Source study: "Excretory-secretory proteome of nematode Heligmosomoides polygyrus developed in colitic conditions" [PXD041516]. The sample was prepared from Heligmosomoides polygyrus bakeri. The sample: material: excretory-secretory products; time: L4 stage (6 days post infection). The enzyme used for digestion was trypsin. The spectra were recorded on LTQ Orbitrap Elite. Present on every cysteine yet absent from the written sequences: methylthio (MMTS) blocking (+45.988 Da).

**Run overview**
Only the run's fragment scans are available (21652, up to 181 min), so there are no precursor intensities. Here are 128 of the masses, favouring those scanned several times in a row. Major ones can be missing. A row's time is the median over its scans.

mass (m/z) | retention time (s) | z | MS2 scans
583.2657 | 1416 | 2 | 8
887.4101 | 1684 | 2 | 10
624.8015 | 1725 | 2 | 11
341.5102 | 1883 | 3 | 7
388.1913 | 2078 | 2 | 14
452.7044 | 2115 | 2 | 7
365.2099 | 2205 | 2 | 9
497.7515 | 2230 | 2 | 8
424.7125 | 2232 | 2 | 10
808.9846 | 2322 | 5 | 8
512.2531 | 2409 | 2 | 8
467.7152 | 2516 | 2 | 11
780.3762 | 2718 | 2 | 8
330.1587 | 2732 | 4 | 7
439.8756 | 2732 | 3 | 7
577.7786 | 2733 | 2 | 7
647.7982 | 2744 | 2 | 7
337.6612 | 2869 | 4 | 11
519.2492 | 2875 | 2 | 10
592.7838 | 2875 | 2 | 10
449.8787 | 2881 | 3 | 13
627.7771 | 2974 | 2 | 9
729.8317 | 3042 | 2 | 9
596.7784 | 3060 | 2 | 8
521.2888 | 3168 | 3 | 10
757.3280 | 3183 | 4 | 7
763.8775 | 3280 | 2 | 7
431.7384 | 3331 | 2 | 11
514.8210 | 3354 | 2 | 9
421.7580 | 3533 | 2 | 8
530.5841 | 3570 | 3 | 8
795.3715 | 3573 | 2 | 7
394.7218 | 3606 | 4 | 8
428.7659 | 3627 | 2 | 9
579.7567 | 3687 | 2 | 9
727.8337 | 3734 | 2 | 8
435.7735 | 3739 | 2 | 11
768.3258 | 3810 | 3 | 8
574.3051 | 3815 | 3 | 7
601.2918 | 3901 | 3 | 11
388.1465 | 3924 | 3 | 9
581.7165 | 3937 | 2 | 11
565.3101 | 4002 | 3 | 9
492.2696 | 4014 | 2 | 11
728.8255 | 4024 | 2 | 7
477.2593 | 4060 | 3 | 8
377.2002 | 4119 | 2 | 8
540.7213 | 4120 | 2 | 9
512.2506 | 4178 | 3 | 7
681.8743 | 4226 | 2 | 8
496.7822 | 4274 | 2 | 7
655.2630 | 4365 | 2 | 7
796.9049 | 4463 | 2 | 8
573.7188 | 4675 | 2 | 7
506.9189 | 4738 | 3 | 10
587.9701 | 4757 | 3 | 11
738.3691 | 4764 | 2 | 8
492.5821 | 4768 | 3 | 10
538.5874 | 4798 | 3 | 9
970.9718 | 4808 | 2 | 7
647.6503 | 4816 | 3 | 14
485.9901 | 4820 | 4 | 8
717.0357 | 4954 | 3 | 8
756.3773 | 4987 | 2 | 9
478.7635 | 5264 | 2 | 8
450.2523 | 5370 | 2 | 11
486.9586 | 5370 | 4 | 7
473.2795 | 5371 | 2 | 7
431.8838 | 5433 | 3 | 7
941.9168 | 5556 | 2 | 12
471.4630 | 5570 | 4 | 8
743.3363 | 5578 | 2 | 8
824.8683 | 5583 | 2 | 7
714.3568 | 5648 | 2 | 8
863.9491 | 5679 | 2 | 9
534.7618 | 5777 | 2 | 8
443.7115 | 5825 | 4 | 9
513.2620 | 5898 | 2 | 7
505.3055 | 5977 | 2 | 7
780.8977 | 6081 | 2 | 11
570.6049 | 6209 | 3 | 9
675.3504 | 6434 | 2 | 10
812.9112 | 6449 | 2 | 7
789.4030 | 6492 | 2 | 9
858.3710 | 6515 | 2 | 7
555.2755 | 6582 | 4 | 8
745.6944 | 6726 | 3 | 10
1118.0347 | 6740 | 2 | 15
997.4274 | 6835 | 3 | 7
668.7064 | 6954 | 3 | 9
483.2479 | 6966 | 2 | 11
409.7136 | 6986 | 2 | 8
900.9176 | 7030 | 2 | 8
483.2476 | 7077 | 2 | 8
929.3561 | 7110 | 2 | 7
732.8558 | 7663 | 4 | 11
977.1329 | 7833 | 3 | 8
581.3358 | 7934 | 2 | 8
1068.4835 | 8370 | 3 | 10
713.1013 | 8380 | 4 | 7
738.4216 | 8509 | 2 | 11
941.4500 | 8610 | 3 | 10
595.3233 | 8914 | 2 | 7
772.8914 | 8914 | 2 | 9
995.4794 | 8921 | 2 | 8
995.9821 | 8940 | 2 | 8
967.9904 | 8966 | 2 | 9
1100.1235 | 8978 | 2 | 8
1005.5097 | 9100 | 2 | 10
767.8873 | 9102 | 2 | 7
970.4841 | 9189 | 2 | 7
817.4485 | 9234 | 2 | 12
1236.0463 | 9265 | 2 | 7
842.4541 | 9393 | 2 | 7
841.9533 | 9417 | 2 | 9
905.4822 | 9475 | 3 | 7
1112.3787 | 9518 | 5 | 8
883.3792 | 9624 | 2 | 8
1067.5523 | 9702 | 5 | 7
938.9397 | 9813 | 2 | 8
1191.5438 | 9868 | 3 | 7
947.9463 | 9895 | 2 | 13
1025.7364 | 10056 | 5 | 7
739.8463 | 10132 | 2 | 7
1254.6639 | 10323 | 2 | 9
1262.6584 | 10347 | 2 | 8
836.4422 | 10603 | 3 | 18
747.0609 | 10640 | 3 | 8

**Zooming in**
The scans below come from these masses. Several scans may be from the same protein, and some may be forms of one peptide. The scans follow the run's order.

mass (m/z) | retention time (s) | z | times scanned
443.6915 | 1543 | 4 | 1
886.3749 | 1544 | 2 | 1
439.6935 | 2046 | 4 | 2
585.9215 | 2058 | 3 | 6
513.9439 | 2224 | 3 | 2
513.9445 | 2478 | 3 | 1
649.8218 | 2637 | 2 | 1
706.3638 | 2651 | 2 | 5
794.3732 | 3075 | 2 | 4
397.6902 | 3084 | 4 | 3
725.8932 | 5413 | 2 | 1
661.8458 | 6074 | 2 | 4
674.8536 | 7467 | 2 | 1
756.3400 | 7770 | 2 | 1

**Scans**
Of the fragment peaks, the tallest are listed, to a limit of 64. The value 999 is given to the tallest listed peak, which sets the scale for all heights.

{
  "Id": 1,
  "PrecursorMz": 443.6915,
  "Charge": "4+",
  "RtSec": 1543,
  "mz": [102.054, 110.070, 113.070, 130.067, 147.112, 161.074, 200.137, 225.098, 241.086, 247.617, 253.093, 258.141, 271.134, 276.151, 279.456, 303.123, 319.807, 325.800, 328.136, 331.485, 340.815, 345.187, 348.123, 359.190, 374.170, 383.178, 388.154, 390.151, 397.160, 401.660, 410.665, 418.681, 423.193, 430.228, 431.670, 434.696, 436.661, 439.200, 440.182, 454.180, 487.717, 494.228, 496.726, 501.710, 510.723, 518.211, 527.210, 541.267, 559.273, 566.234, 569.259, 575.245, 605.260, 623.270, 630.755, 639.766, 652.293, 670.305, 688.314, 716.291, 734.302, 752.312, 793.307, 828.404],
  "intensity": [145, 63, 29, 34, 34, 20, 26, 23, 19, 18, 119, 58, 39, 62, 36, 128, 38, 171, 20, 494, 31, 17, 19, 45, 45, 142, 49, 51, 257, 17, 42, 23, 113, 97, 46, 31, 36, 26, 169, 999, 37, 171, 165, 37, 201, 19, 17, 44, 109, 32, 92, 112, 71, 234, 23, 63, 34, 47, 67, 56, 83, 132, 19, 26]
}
Peak annotations:
y1 +K 147.112
y3 +M(+15.99)E 423.193
y4 +A 494.228
y4^2+ 247.617
y5 +E 623.270
y6 +E 752.312
b2 +DH 253.093
b3 +H 390.151
b4 +H 527.210
b6 +EH 793.307
b6^2+ 397.160
b7^2+ +N 454.180
b7^3+ 303.123
b8^2+ +I 510.723
b8^3+ 340.815
b9^2+ +E 575.245
b10^2+ +E 639.766
y2-17^2+ 130.067
y3-64 359.190
y4-64 430.228
y5-64 559.273
y5-18 605.260
y6-64 688.314
y6-18 734.302
b6-18^2+ 388.154
b9-18^2+ 566.234
b10-18^2+ 630.755
a2 225.098
internal-EAM(+15.99) 348.123
internal-HEHN 518.211
imm E 102.054
imm H 110.070
Assignment: DHHHEHNIEEAM(+15.99)EK
Assignment confidence: very strong, 99%
Other possibilities: n/a

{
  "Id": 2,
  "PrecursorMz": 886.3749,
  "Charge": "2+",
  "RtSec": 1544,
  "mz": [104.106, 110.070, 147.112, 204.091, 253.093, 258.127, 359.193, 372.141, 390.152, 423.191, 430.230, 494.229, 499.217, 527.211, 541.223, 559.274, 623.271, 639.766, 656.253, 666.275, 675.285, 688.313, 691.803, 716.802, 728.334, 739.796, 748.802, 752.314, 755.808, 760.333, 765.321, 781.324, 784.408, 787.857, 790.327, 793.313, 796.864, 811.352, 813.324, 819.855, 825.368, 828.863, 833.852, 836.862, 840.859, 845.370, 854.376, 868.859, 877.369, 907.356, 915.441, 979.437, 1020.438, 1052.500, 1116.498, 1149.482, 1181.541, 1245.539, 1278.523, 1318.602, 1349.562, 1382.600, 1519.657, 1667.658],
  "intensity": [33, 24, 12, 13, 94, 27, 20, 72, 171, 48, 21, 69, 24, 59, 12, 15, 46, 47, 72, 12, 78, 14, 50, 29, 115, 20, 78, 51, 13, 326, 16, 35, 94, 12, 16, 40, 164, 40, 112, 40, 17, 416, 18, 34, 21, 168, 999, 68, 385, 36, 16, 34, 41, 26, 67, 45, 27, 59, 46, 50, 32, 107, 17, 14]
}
Same neutral mass as scan 1, at another charge and at about the same time. The peaks in common include scan 1's b4, b6, b10^2+, y1, y3, y4, y5 and y6.
Peak annotations:
y1 +K 147.112
y3 +M(+15.99)E 423.191
y4 +A 494.229
y5 +E 623.271
y6 +E 752.314
y8 +NI 979.437
y9 +H 1116.498
y10 +E 1245.539
y11 +H 1382.600
y11^2+ 691.803
y12 +H 1519.657
y12^2+ 760.333
y13^2+ +H 828.863
b2 +DH 253.093
b3 +H 390.152
b4 +H 527.211
b5 +E 656.253
b6 +H 793.313
b7 +N 907.356
b8 +I 1020.438
b9 +E 1149.482
b10 +E 1278.523
b10^2+ 639.766
b11 +A 1349.562
b11^2+ 675.285
b12^2+ +M(+15.99) 748.802
b13^2+ +E 813.324
y3-64 359.193
y4-64 430.230
y5-64 559.274
y6-64 688.313
y8-64 915.441
y9-64 1052.500
y10-64 1181.541
y11-64 1318.602
y12-64^2+ 728.334
y13-64^2+ 796.864
y13-18^2+ 819.855
b3-18 372.141
b11-18^2+ 666.275
b12-18^2+ 739.796
a4 499.217
a6 765.321
precursor-64^2+ 854.376
precursor-18^2+ 877.369
internal-HHHE 541.223
imm H 110.070
Assignment: DHHHEHNIEEAM(+15.99)EK
Assignment confidence: very strong, 99%
Other possibilities: n/a

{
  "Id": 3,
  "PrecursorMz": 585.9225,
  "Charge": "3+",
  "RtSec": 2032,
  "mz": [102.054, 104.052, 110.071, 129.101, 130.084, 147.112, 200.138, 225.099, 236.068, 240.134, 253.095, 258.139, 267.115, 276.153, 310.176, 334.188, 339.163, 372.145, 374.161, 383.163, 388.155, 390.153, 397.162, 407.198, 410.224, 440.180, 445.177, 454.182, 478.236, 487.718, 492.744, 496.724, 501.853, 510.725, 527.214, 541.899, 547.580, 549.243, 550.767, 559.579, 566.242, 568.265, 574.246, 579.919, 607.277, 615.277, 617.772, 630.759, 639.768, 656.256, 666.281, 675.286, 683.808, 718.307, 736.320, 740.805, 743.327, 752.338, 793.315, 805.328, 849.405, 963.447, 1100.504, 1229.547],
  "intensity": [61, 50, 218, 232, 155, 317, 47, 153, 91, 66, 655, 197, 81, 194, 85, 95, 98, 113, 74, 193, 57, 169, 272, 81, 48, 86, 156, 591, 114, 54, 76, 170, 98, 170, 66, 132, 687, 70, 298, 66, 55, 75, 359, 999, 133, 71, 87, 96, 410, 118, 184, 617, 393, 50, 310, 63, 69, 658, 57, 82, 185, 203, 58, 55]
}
Relative to scan 2, the neutral mass is about 15.99 Da lighter. The peaks in common include that scan's b2, b3, b4, b5, b6, b10^2+, b11^2+ and y1. Moved by the same mass, divided by the ion's charge: that scan's b12^2+ to 740.805, b13^2+ to 805.328, y3 to 407.198, y4 to 478.236, y5 to 607.277.
Peak annotations:
y1 +K 147.112
y2 +E 276.153
y3 +M 407.198
y4 +A 478.236
y5 +E 607.277
y6 +E 736.320
y7 +I 849.405
y8 +N 963.447
y9 +H 1100.504
y10 +E 1229.547
y10^2+ 615.277
y11^2+ +H 683.808
y12^2+ +H 752.338
y13^3+ +H 547.580
b2 +DH 253.095
b3 +H 390.153
b4 +H 527.214
b5 +E 656.256
b6 +H 793.315
b6^2+ 397.162
b7^2+ +N 454.182
b8^2+ +I 510.725
b10^2+ +EE 639.768
b11^2+ +A 675.286
b12^2+ +M 740.805
b13^2+ +E 805.328
y6-18 718.307
y12-18^2+ 743.327
b3-18 372.145
b6-18^2+ 388.155
b7-18^2+ 445.177
b9-18^2+ 566.242
b10-18^2+ 630.759
b11-18^2+ 666.281
a2 225.099
precursor-18^3+ 579.919
imm E 102.054
imm M 104.052
imm H 110.071
Assignment: DHHHEHNIEEAMEK
Assignment confidence: very strong, 99%
Other possibilities: n/a

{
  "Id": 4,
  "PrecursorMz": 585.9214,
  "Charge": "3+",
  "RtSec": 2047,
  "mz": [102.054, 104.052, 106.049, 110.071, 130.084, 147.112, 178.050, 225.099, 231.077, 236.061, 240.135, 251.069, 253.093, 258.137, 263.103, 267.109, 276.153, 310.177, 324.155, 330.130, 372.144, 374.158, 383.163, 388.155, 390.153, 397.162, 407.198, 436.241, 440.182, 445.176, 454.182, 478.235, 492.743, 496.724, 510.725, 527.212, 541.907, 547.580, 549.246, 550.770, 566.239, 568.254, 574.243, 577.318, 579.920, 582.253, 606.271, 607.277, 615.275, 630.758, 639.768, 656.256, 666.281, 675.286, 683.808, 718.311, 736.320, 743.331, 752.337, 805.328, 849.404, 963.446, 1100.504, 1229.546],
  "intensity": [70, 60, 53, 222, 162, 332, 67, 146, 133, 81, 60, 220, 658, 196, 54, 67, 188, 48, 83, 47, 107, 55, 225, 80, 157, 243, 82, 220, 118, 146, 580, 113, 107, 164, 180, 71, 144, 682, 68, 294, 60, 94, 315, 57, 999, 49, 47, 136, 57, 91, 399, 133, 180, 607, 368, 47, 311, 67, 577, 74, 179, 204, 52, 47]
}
Same precursor as scan 3 and at about the same time. Shared peaks include scan 3's y7, y8, y9, y10, y10^2+, y11^2+, y12^2+ and y13^3+.
Peak annotations:
y1 +K 147.112
y2 +E 276.153
y3 +M 407.198
y4 +A 478.235
y5 +E 607.277
y6 +E 736.320
y7 +I 849.404
y8 +N 963.446
y9 +H 1100.504
y10 +E 1229.546
y10^2+ 615.275
y11^2+ +H 683.808
y12^2+ +H 752.337
y13^3+ +H 547.580
b2 +DH 253.093
b3 +H 390.153
b4 +H 527.212
b5 +E 656.256
b6^2+ +H 397.162
b7^2+ +N 454.182
b8^2+ +I 510.725
b10^2+ +EE 639.768
b11^2+ +A 675.286
b13^2+ +ME 805.328
y1-17 130.084
y6-18 718.311
y10-18^2+ 606.271
y12-18^2+ 743.331
b3-18 372.144
b6-18^2+ 388.155
b7-18^2+ 445.176
b9-18^2+ 566.239
b10-18^2+ 630.758
b11-18^2+ 666.281
a2 225.099
precursor-18^3+ 579.920
internal-HE 267.109
internal-EEA 330.130
imm E 102.054
imm M 104.052
imm H 110.071
Assignment: DHHHEHNIEEAMEK
Assignment confidence: very strong, 99%
Other possibilities: n/a

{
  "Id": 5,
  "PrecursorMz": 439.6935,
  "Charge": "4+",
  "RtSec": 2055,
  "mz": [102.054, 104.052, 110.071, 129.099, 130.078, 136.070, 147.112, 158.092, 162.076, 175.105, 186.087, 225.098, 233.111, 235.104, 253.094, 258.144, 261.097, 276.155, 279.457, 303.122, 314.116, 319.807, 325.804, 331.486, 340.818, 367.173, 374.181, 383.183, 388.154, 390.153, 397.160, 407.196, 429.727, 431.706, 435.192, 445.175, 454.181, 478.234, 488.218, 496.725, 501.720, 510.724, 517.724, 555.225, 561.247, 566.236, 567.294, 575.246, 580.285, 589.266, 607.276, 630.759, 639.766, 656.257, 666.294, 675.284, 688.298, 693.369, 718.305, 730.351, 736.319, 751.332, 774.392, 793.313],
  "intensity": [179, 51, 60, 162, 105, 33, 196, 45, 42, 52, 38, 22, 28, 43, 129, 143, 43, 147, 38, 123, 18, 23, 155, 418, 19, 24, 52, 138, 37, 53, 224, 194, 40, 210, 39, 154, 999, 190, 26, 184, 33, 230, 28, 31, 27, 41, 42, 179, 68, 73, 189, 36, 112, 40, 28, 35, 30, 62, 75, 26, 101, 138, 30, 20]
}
Same neutral mass as scan 3, at another charge and at about the same time. Shared peaks include scan 3's b10^2+, b11^2+, y1, y2, y3, y4, y5 and y6.
Peak annotations:
y1 +K 147.112
y2 +E 276.155
y3 +M 407.196
y4 +A 478.234
y5 +E 607.276
y6 +E 736.319
b2 +DH 253.094
b3 +H 390.153
b5 +HE 656.257
b6 +H 793.313
b6^2+ 397.160
b7^2+ +N 454.181
b7^3+ 303.122
b8^2+ +I 510.724
b8^3+ 340.818
b9^2+ +E 575.246
b10^2+ +E 639.766
b11^2+ +A 675.284
y2-18 258.144
y5-18 589.266
y6-18 718.305
b6-18^2+ 388.154
b7-18^2+ 445.175
b8-18^2+ 501.720
b9-18^2+ 566.236
b10-18^2+ 630.759
a2 225.098
precursor-18^4+ 435.192
imm E 102.054
imm M 104.052
imm H 110.071
Assignment: DHHHEHNIEEAMEK
Assignment confidence: very strong, 99%
Other possibilities: n/a

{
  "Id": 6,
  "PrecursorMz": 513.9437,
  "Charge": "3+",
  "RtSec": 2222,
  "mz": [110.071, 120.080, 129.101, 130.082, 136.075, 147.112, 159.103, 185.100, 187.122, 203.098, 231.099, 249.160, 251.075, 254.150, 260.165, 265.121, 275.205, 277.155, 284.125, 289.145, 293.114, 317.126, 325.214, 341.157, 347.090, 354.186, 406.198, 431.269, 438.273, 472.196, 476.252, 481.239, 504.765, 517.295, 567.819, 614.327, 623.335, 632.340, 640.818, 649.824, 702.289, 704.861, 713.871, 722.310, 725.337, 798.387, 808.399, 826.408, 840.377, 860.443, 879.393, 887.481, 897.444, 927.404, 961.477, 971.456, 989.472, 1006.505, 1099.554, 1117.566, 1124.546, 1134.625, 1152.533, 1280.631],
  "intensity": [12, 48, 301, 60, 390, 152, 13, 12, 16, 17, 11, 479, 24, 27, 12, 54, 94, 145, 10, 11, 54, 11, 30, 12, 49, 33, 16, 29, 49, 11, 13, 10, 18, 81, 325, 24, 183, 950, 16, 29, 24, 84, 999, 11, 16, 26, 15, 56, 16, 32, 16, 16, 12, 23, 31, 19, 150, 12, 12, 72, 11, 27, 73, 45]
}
Peak annotations:
y1 +K 147.112
y2 +K 275.205
y3 +Y 438.273
y7^2+ 431.269
y9^2+ +GD 517.295
y10 +T 1134.625
y10^2+ 567.819
y11^2+ +E 632.340
y12^2+ +Y 713.871
y12^3+ 476.252
b2 +IY 277.155
b3 +E 406.198
y1-18 129.101
y11-18^2+ 623.335
y12-18^2+ 704.861
a2 249.160
internal-ET 231.099
internal-YE-28 265.121
internal-YE 293.114
imm Y 136.075
Assignment: IYETGDRPAVYKK
Assignment confidence: very strong, 99%
Other possibilities: n/a

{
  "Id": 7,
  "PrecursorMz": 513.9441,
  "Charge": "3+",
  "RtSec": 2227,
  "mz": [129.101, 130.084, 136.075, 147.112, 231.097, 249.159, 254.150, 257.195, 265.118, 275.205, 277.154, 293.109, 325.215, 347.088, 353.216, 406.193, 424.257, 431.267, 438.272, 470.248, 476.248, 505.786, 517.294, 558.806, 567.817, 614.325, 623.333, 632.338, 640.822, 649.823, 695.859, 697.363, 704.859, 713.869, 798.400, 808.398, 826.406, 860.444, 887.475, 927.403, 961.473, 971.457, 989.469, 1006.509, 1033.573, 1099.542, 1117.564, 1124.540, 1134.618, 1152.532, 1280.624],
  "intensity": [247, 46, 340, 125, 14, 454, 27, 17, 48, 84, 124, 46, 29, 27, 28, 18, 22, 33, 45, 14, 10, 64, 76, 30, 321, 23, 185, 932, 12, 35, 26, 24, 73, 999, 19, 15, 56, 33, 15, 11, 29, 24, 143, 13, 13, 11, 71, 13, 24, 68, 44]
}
The same precursor as scan 6 and at about the same time. The peaks in common include scan 6's y3, y7^2+, y9^2+, y10, y10^2+, y11^2+, y12^2+ and y12^3+.
Peak annotations:
y1 +K 147.112
y2 +K 275.205
y3 +Y 438.272
y6^2+ +PAV 353.216
y7^2+ +R 431.267
y9 +GD 1033.573
y9^2+ 517.294
y10 +T 1134.618
y10^2+ 567.817
y11^2+ +E 632.338
y12^2+ +Y 713.869
y12^3+ 476.248
b2 +IY 277.154
b3 +E 406.193
b12^2+ 697.363
y1-18 129.101
y1-17 130.084
y2-18 257.195
y10-18^2+ 558.806
y11-18^2+ 623.333
y12-18^2+ 704.859
a2 249.159
internal-ET 231.097
imm Y 136.075
Assignment: IYETGDRPAVYKK
Assignment confidence: very strong, 99%
Other possibilities: n/a

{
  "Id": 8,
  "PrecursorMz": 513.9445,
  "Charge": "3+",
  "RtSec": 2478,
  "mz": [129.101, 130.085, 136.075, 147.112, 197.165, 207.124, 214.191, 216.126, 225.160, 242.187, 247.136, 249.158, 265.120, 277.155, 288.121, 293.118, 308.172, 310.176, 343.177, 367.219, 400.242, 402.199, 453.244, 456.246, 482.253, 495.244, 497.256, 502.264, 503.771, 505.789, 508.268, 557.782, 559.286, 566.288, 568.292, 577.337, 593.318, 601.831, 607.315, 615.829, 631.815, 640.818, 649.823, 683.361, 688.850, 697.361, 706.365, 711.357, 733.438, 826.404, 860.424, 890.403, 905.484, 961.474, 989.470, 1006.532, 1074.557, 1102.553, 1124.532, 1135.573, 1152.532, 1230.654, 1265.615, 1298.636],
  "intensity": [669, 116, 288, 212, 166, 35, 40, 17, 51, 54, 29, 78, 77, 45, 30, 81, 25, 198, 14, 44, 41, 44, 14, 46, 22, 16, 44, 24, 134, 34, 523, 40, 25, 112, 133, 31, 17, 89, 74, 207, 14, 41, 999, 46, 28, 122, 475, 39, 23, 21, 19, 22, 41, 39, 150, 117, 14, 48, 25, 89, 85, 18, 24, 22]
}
Peak annotations:
y1 +K 147.112
y2 +Y 310.176
y5 +PAV 577.337
y6 +R 733.438
y6^2+ 367.219
y8 +GD 905.484
y8^2+ 453.244
y9 +T 1006.532
y9^2+ 503.771
y10 +E 1135.573
y10^2+ 568.292
y11 +Y 1298.636
y11^2+ 649.823
y12^2+ +I 706.365
b2 +KI 242.187
b8^2+ 482.253
b10^2+ +PA 566.288
b11 +V 1230.654
b11^2+ 615.829
b12^2+ +Y 697.361
y1-18 129.101
y1-17 130.085
y10-18^2+ 559.286
y11-18^2+ 640.818
b2-17 225.160
b10-17^2+ 557.782
b11-17^2+ 607.315
b12-17^2+ 688.850
a2 214.191
precursor-17^3+ 508.268
internal-IY-28 249.158
internal-IY 277.155
internal-ETG 288.121
imm Y 136.075
Assignment: KIYETGDRPAVYK
Assignment confidence: very strong, 99%
Other possibilities: n/a

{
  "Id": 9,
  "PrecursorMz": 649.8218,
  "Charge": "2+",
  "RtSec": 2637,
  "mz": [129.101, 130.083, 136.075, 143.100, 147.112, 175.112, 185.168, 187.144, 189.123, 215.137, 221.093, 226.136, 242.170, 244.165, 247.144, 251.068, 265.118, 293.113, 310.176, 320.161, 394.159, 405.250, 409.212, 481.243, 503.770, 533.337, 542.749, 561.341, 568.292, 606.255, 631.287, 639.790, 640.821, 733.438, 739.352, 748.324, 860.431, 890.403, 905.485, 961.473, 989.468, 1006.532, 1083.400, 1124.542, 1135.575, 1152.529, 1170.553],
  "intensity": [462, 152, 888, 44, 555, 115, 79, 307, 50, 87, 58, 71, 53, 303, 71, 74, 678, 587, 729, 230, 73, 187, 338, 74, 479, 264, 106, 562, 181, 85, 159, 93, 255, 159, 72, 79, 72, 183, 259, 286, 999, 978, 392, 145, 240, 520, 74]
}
Against scan 8, the neutral mass is about 241.18 Da lighter. The peaks in common include that scan's y1, y2, y6, y8, y9, y9^2+, y10 and y10^2+. Shifted by that mass: scan 8's b11 to 989.468 (b9 here).
Peak annotations:
y1 +K 147.112
y2 +Y 310.176
y6 733.438
y8 +GD 905.485
y9 +T 1006.532
y9^2+ 503.770
y10 +E 1135.575
y10^2+ 568.292
b2 +YE 293.113
b3 +T 394.159
b8 890.403
b9 +V 989.468
b10 +Y 1152.529
y1-18 129.101
a2 265.118
a9 961.473
a10 1124.542
precursor-18^2+ 640.821
imm Y 136.075
Assignment: YETGDRPAVYK
Assignment confidence: very strong, 99%
Other possibilities: n/a

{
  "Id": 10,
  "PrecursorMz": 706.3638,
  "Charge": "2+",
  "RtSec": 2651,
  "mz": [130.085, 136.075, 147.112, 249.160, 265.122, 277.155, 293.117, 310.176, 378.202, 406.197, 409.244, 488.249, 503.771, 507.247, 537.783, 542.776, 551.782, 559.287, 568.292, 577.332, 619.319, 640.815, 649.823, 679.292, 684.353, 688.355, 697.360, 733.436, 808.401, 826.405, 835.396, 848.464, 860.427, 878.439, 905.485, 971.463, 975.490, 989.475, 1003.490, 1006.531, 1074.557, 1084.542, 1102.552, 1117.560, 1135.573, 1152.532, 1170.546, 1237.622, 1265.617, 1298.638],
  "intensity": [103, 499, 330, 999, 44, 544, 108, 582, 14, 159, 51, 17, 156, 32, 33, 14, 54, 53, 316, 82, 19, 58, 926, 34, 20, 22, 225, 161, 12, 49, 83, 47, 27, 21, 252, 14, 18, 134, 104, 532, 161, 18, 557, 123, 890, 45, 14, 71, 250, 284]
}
Compared with scan 9, this peptide measures about 113.08 Da heavier. Shared peaks include scan 9's y1, y2, y6, y8, y9, y9^2+, y10 and y10^2+. Moved by the same mass: that scan's b2 to 406.197 (b3 here), b3 to 507.247 (b4 here), b8 to 1003.490 (b9 here), b9 to 1102.552 (b10 here), b10 to 1265.617 (b11 here).
Peak annotations:
y1 +K 147.112
y2 +Y 310.176
y3 +V 409.244
y5 +PA 577.332
y6 +R 733.436
y7 +D 848.464
y8 +G 905.485
y9 +T 1006.531
y9^2+ 503.771
y10 +E 1135.573
y10^2+ 568.292
y11 +Y 1298.638
y11^2+ 649.823
b2 +IY 277.155
b3 +E 406.197
b4 +T 507.247
b6 +GD 679.292
b7 +R 835.396
b9 +PA 1003.490
b10 +V 1102.552
b10^2+ 551.782
b11 +Y 1265.617
y1-17 130.085
y10-18 1117.560
y10-18^2+ 559.287
y11-18^2+ 640.815
b10-18 1084.542
b10-18^2+ 542.776
a2 249.160
a3 378.202
a9 975.490
a10 1074.557
a11 1237.622
precursor-18^2+ 697.360
imm Y 136.075
Assignment: IYETGDRPAVYK
Assignment confidence: very strong, 99%
Other possibilities: n/a

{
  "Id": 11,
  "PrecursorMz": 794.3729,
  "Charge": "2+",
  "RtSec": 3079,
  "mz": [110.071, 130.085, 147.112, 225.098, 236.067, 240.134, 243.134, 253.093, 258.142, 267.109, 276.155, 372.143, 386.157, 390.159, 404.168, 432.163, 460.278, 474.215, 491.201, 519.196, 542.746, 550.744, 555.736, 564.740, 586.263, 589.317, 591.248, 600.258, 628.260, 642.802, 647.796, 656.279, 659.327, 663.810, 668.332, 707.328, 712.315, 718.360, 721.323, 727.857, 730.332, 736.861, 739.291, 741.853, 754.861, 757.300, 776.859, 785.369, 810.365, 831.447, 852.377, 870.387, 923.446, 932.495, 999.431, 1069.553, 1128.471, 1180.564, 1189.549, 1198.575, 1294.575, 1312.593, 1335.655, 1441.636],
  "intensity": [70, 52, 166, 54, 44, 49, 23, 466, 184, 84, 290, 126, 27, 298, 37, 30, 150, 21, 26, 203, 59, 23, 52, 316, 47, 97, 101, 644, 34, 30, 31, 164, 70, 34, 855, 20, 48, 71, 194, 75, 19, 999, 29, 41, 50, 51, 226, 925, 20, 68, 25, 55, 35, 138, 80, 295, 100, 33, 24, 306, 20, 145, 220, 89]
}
Peak annotations:
y1 +K 147.112
y2 +E 276.155
y4 +AL 460.278
y5 +E 589.317
y6 +E 718.360
y7 +L 831.447
y8 +T 932.495
y9 +H 1069.553
y11 +HE 1335.655
y11^2+ 668.332
y12^2+ +H 736.861
b2 +DH 253.093
b4 +HE 519.196
b6 +HT 757.300
b7 +L 870.387
b8 +E 999.431
b9 +E 1128.471
b9^2+ 564.740
b10^2+ +A 600.258
b11 +L 1312.593
b12 +E 1441.636
b12^2+ 721.323
y1-17 130.085
y2-18 258.142
y11-18^2+ 659.327
y12-18^2+ 727.857
b3-18 372.143
b6-18 739.291
b7-18 852.377
b9-18^2+ 555.736
b10-18^2+ 591.248
b11-18 1294.575
b11-18^2+ 647.796
b12-18^2+ 712.315
a2 225.098
a4 491.201
precursor-18^2+ 785.369
internal-LE 243.134
internal-HE 267.109
internal-HHE-18 386.157
internal-HHE 404.168
imm H 110.071
Assignment: DHHEHTLEEALEK
Assignment confidence: very strong, 99%
Other possibilities: n/a

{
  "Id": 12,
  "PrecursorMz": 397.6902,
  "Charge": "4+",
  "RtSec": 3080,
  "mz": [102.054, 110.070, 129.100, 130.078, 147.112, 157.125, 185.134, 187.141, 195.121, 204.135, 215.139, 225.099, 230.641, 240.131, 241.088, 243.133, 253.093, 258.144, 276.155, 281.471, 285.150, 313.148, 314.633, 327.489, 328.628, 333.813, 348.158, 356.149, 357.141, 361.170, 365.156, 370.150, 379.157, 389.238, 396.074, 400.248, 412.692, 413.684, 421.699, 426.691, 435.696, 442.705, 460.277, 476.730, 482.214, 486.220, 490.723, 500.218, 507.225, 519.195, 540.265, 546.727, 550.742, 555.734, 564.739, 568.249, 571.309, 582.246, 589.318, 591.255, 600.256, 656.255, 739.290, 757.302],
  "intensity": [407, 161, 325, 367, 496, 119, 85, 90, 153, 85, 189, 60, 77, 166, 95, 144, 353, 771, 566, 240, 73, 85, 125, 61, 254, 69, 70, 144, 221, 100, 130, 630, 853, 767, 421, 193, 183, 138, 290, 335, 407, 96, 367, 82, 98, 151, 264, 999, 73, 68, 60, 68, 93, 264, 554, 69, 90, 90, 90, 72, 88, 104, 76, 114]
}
The same neutral mass as scan 11, in a different charge state and at about the same time. Recurring here: that scan's b4, b6, b9^2+, b10^2+, y1, y2, y4 and y5.
Peak annotations:
y1 +K 147.112
y2 +E 276.155
y3 +L 389.238
y3^2+ 195.121
y4 +A 460.277
y4^2+ 230.641
y5 +E 589.318
b2 +DH 253.093
b4 +HE 519.195
b5 +H 656.255
b5^2+ 328.628
b6 +T 757.302
b6^2+ 379.157
b7^2+ +L 435.696
b8^2+ +E 500.218
b8^3+ 333.813
b9^2+ +E 564.739
b10^2+ +A 600.256
y2-18 258.144
y5-18 571.309
b6-18 739.290
b6-18^2+ 370.150
b7-18^2+ 426.691
b9-18^2+ 555.734
b10-18^2+ 591.255
a2 225.099
internal-TL 215.139
internal-LE 243.133
imm E 102.054
imm H 110.070
Assignment: DHHEHTLEEALEK
Assignment confidence: very strong, 99%
Other possibilities: n/a

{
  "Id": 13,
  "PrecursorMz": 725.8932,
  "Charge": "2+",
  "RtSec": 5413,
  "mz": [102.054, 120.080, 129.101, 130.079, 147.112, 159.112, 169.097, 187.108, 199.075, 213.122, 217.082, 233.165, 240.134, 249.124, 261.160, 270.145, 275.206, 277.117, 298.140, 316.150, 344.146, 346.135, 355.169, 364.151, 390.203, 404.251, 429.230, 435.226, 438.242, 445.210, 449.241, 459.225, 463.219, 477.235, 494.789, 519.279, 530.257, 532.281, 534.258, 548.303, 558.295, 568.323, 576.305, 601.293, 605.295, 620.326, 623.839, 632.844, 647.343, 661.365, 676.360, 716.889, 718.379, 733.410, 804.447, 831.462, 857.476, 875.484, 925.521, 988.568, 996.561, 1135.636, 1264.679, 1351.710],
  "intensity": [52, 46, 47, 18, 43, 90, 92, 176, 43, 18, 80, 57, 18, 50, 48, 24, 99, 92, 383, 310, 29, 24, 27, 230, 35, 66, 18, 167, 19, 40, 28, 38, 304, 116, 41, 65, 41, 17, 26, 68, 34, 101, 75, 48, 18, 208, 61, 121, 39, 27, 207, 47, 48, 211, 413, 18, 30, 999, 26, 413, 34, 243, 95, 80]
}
Peak annotations:
y1 +K 147.112
y2 +K 275.206
y3 +E 404.251
y4 +D 519.279
y5 +T 620.326
y6 +I 733.410
y7 +A 804.447
y8 +A 875.484
y8^2+ 438.242
y9 +I 988.568
y9^2+ 494.789
y10 +F 1135.636
y10^2+ 568.323
y11 +E 1264.679
y11^2+ 632.844
y12 +S 1351.710
y12^2+ 676.360
b2 +VS 187.108
b3 +E 316.150
b4 +F 463.219
b5 +I 576.305
b6 +A 647.343
b7 +A 718.379
b8 +I 831.462
y1-18 129.101
y8-18 857.476
y11-18^2+ 623.839
b2-18 169.097
b3-18 298.140
b4-18 445.210
b5-18 558.295
a2 159.112
a4 435.226
precursor-18^2+ 716.889
internal-SE 217.082
internal-FI-28 233.165
internal-EF-28 249.124
internal-FI 261.160
internal-EF 277.117
internal-SEF 364.151
internal-EFI 390.203
internal-SEFI 477.235
imm E 102.054
imm F 120.080
Assignment: VSEFIAAITDEKK
Assignment confidence: very strong, 99%
Other possibilities: n/a

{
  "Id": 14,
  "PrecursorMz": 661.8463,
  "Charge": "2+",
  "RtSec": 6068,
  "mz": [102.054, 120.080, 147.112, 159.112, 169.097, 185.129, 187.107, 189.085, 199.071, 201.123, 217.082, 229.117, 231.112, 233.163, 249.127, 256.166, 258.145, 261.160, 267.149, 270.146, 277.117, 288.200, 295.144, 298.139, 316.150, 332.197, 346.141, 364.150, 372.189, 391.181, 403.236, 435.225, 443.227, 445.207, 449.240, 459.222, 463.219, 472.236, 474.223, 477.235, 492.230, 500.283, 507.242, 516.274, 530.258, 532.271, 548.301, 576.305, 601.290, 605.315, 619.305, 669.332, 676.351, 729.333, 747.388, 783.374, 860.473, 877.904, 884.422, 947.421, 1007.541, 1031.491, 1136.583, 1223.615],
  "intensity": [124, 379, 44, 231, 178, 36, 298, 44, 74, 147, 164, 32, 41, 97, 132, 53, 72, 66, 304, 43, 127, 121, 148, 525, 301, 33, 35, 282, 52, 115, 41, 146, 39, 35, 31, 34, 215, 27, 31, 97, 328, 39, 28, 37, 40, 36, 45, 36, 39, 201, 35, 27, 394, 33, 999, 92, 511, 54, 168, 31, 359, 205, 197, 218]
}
Relative to scan 13, this peptide measures about 128.09 Da lighter. Recurring here: that scan's b2, b3, b4, b5 and y1. Shifted by that mass: that scan's y4 to 391.181 (y3 here), y5 to 492.230 (y4 here), y6 to 605.315 (y5 here), y7 to 676.351 (y6 here), y8 to 747.388 (y7 here).
Peak annotations:
y1 +K 147.112
y3 +DE 391.181
y4 +T 492.230
y5 +I 605.315
y6 +A 676.351
y7 +A 747.388
y8 +I 860.473
y9 +F 1007.541
y10 +E 1136.583
y11 +S 1223.615
b2 +VS 187.107
b3 +E 316.150
b4 +F 463.219
b5 +I 576.305
y2-18 258.145
y4-18 474.223
b2-18 169.097
b3-18 298.139
b4-18 445.207
a2 159.112
a4 435.225
internal-IA 185.129
internal-SE-28 189.085
internal-SE-18 199.071
internal-SE 217.082
internal-FI-28 233.163
internal-IAA 256.166
internal-FI 261.160
internal-EF 277.117
internal-FIA 332.197
internal-SEF-18 346.141
internal-SEF 364.150
internal-FIAA 403.236
internal-SEFI 477.235
imm E 102.054
imm F 120.080
Assignment: VSEFIAAITDEK
Assignment confidence: very strong, 99%
Other possibilities: n/a

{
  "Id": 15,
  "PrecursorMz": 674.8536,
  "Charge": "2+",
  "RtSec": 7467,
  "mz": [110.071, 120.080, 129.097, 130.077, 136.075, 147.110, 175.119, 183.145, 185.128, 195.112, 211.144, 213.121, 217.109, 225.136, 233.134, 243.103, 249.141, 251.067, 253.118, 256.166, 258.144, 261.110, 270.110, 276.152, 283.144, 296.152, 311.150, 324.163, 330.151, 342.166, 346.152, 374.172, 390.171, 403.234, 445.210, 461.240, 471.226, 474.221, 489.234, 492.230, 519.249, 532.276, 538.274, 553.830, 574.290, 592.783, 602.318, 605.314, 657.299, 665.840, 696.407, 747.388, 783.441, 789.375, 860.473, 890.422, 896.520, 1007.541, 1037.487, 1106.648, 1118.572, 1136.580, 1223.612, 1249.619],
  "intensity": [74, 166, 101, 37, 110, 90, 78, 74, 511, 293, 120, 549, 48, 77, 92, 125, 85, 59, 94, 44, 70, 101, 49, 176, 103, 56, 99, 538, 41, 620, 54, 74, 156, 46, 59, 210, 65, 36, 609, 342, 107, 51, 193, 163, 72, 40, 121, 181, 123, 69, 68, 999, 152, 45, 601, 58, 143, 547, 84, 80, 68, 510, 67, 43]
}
Relative to scan 14, the neutral mass is about 26.01 Da heavier. Shared peaks include that scan's y1, y4, y5, y7, y8, y9, y10 and y11. Moved by the same mass: scan 14's b2 to 213.121, b3 to 342.166, b4 to 489.234, b5 to 602.318.
Peak annotations:
y1 +K 147.110
y2 +E 276.152
y4 +TD 492.230
y5 +I 605.314
y7 +AA 747.388
y8 +I 860.473
y9 +F 1007.541
y10 +E 1136.580
y11 +S 1223.612
b2 +(+26.02)-VS 213.121
b3 +E 342.166
b4 +F 489.234
b5 +I 602.318
y2-18 258.144
y4-18 474.221
y10-18 1118.572
b2-18 195.112
b4-18 471.226
a2 185.128
a4 461.240
precursor-18^2+ 665.840
internal-IAA 256.166
internal-FIAA 403.234
imm F 120.080
Assignment: (+26.02)-VSEFIAAITDEK
Assignment confidence: strong, 90%
Other possibilities: n/a

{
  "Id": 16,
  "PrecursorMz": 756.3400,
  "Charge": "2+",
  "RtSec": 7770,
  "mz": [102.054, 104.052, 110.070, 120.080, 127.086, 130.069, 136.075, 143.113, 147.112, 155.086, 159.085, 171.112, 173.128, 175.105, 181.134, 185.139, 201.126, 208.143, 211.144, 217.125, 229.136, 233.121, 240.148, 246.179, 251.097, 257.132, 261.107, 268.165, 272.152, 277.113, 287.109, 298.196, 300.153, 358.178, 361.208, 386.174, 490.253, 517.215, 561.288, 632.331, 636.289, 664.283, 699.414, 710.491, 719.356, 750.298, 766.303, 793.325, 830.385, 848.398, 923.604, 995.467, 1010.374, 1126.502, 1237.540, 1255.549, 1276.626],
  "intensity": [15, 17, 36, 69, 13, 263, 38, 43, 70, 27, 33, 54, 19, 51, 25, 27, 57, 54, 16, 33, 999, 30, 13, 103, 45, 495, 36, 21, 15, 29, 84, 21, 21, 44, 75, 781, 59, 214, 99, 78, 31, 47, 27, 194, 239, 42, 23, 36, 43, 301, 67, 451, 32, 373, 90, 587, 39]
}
Peak annotations:
y1 +K 147.112
y2 +V 246.179
y3 +D 361.208
y4 +E 490.253
y5 +A 561.288
y6 +A 632.331
y7 +S 719.356
y8 +E 848.398
y9 +F 995.467
y10 +M 1126.502
y11 +E 1255.549
b2 +(+26.02)-VM 257.132
b3 +E 386.174
b4 +M 517.215
b5 +F 664.283
b6 +E 793.325
y8-18 830.385
y11-18 1237.540
a2 229.136
a3 358.178
a5 636.289
imm E 102.054
imm M 104.052
imm F 120.080
Assignment: (+26.02)-VMEMFESAAEDVK
Assignment confidence: strong, 85%
Other possibilities: n/a

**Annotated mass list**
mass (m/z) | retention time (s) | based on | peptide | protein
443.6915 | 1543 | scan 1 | DHHHEHNIEEAM(+15.99)EK | F-BAR domain-containing protein (A0A3P7ZEG5)
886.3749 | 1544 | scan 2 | DHHHEHNIEEAM(+15.99)EK | F-BAR domain-containing protein (A0A3P7ZEG5)
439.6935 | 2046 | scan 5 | DHHHEHNIEEAMEK | F-BAR domain-containing protein (A0A3P7ZEG5)
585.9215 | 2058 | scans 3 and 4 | DHHHEHNIEEAMEK | F-BAR domain-containing protein (A0A3P7ZEG5)
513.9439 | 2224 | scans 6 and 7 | IYETGDRPAVYKK | F-BAR domain-containing protein (A0A3P7ZEG5)
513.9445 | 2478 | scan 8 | KIYETGDRPAVYK | F-BAR domain-containing protein (A0A3P7ZEG5)
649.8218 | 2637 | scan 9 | YETGDRPAVYK | F-BAR domain-containing protein (A0A3P7ZEG5)
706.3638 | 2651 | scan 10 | IYETGDRPAVYK | F-BAR domain-containing protein (A0A3P7ZEG5)
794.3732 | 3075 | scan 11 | DHHEHTLEEALEK | F-BAR domain-containing protein (A0A3P7ZEG5)
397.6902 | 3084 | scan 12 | DHHEHTLEEALEK | F-BAR domain-containing protein (A0A3P7ZEG5)
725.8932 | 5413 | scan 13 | VSEFIAAITDEKK | F-BAR domain-containing protein (A0A3P7ZEG5)
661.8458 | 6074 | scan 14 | VSEFIAAITDEK | F-BAR domain-containing protein (A0A3P7ZEG5)
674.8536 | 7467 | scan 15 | (+26.02)-VSEFIAAITDEK | F-BAR domain-containing protein (A0A3P7ZEG5)
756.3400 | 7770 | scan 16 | (+26.02)-VMEMFESAAEDVK | F-BAR domain-containing protein (A0A3P7ZEG5)

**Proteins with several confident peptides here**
- Scans 1, 2, 3, 4, 5, 6, 7, 8, 9, 10, 11, 12, 13, 14, 15 and 16: 9 peptides of F-BAR domain-containing protein (HPBE_LOCUS9834, A0A3P7ZEG5). These scans cover residues 1342-1354, 1369-1395, 1439-1451 and 1475-1488 of its 1629 residues.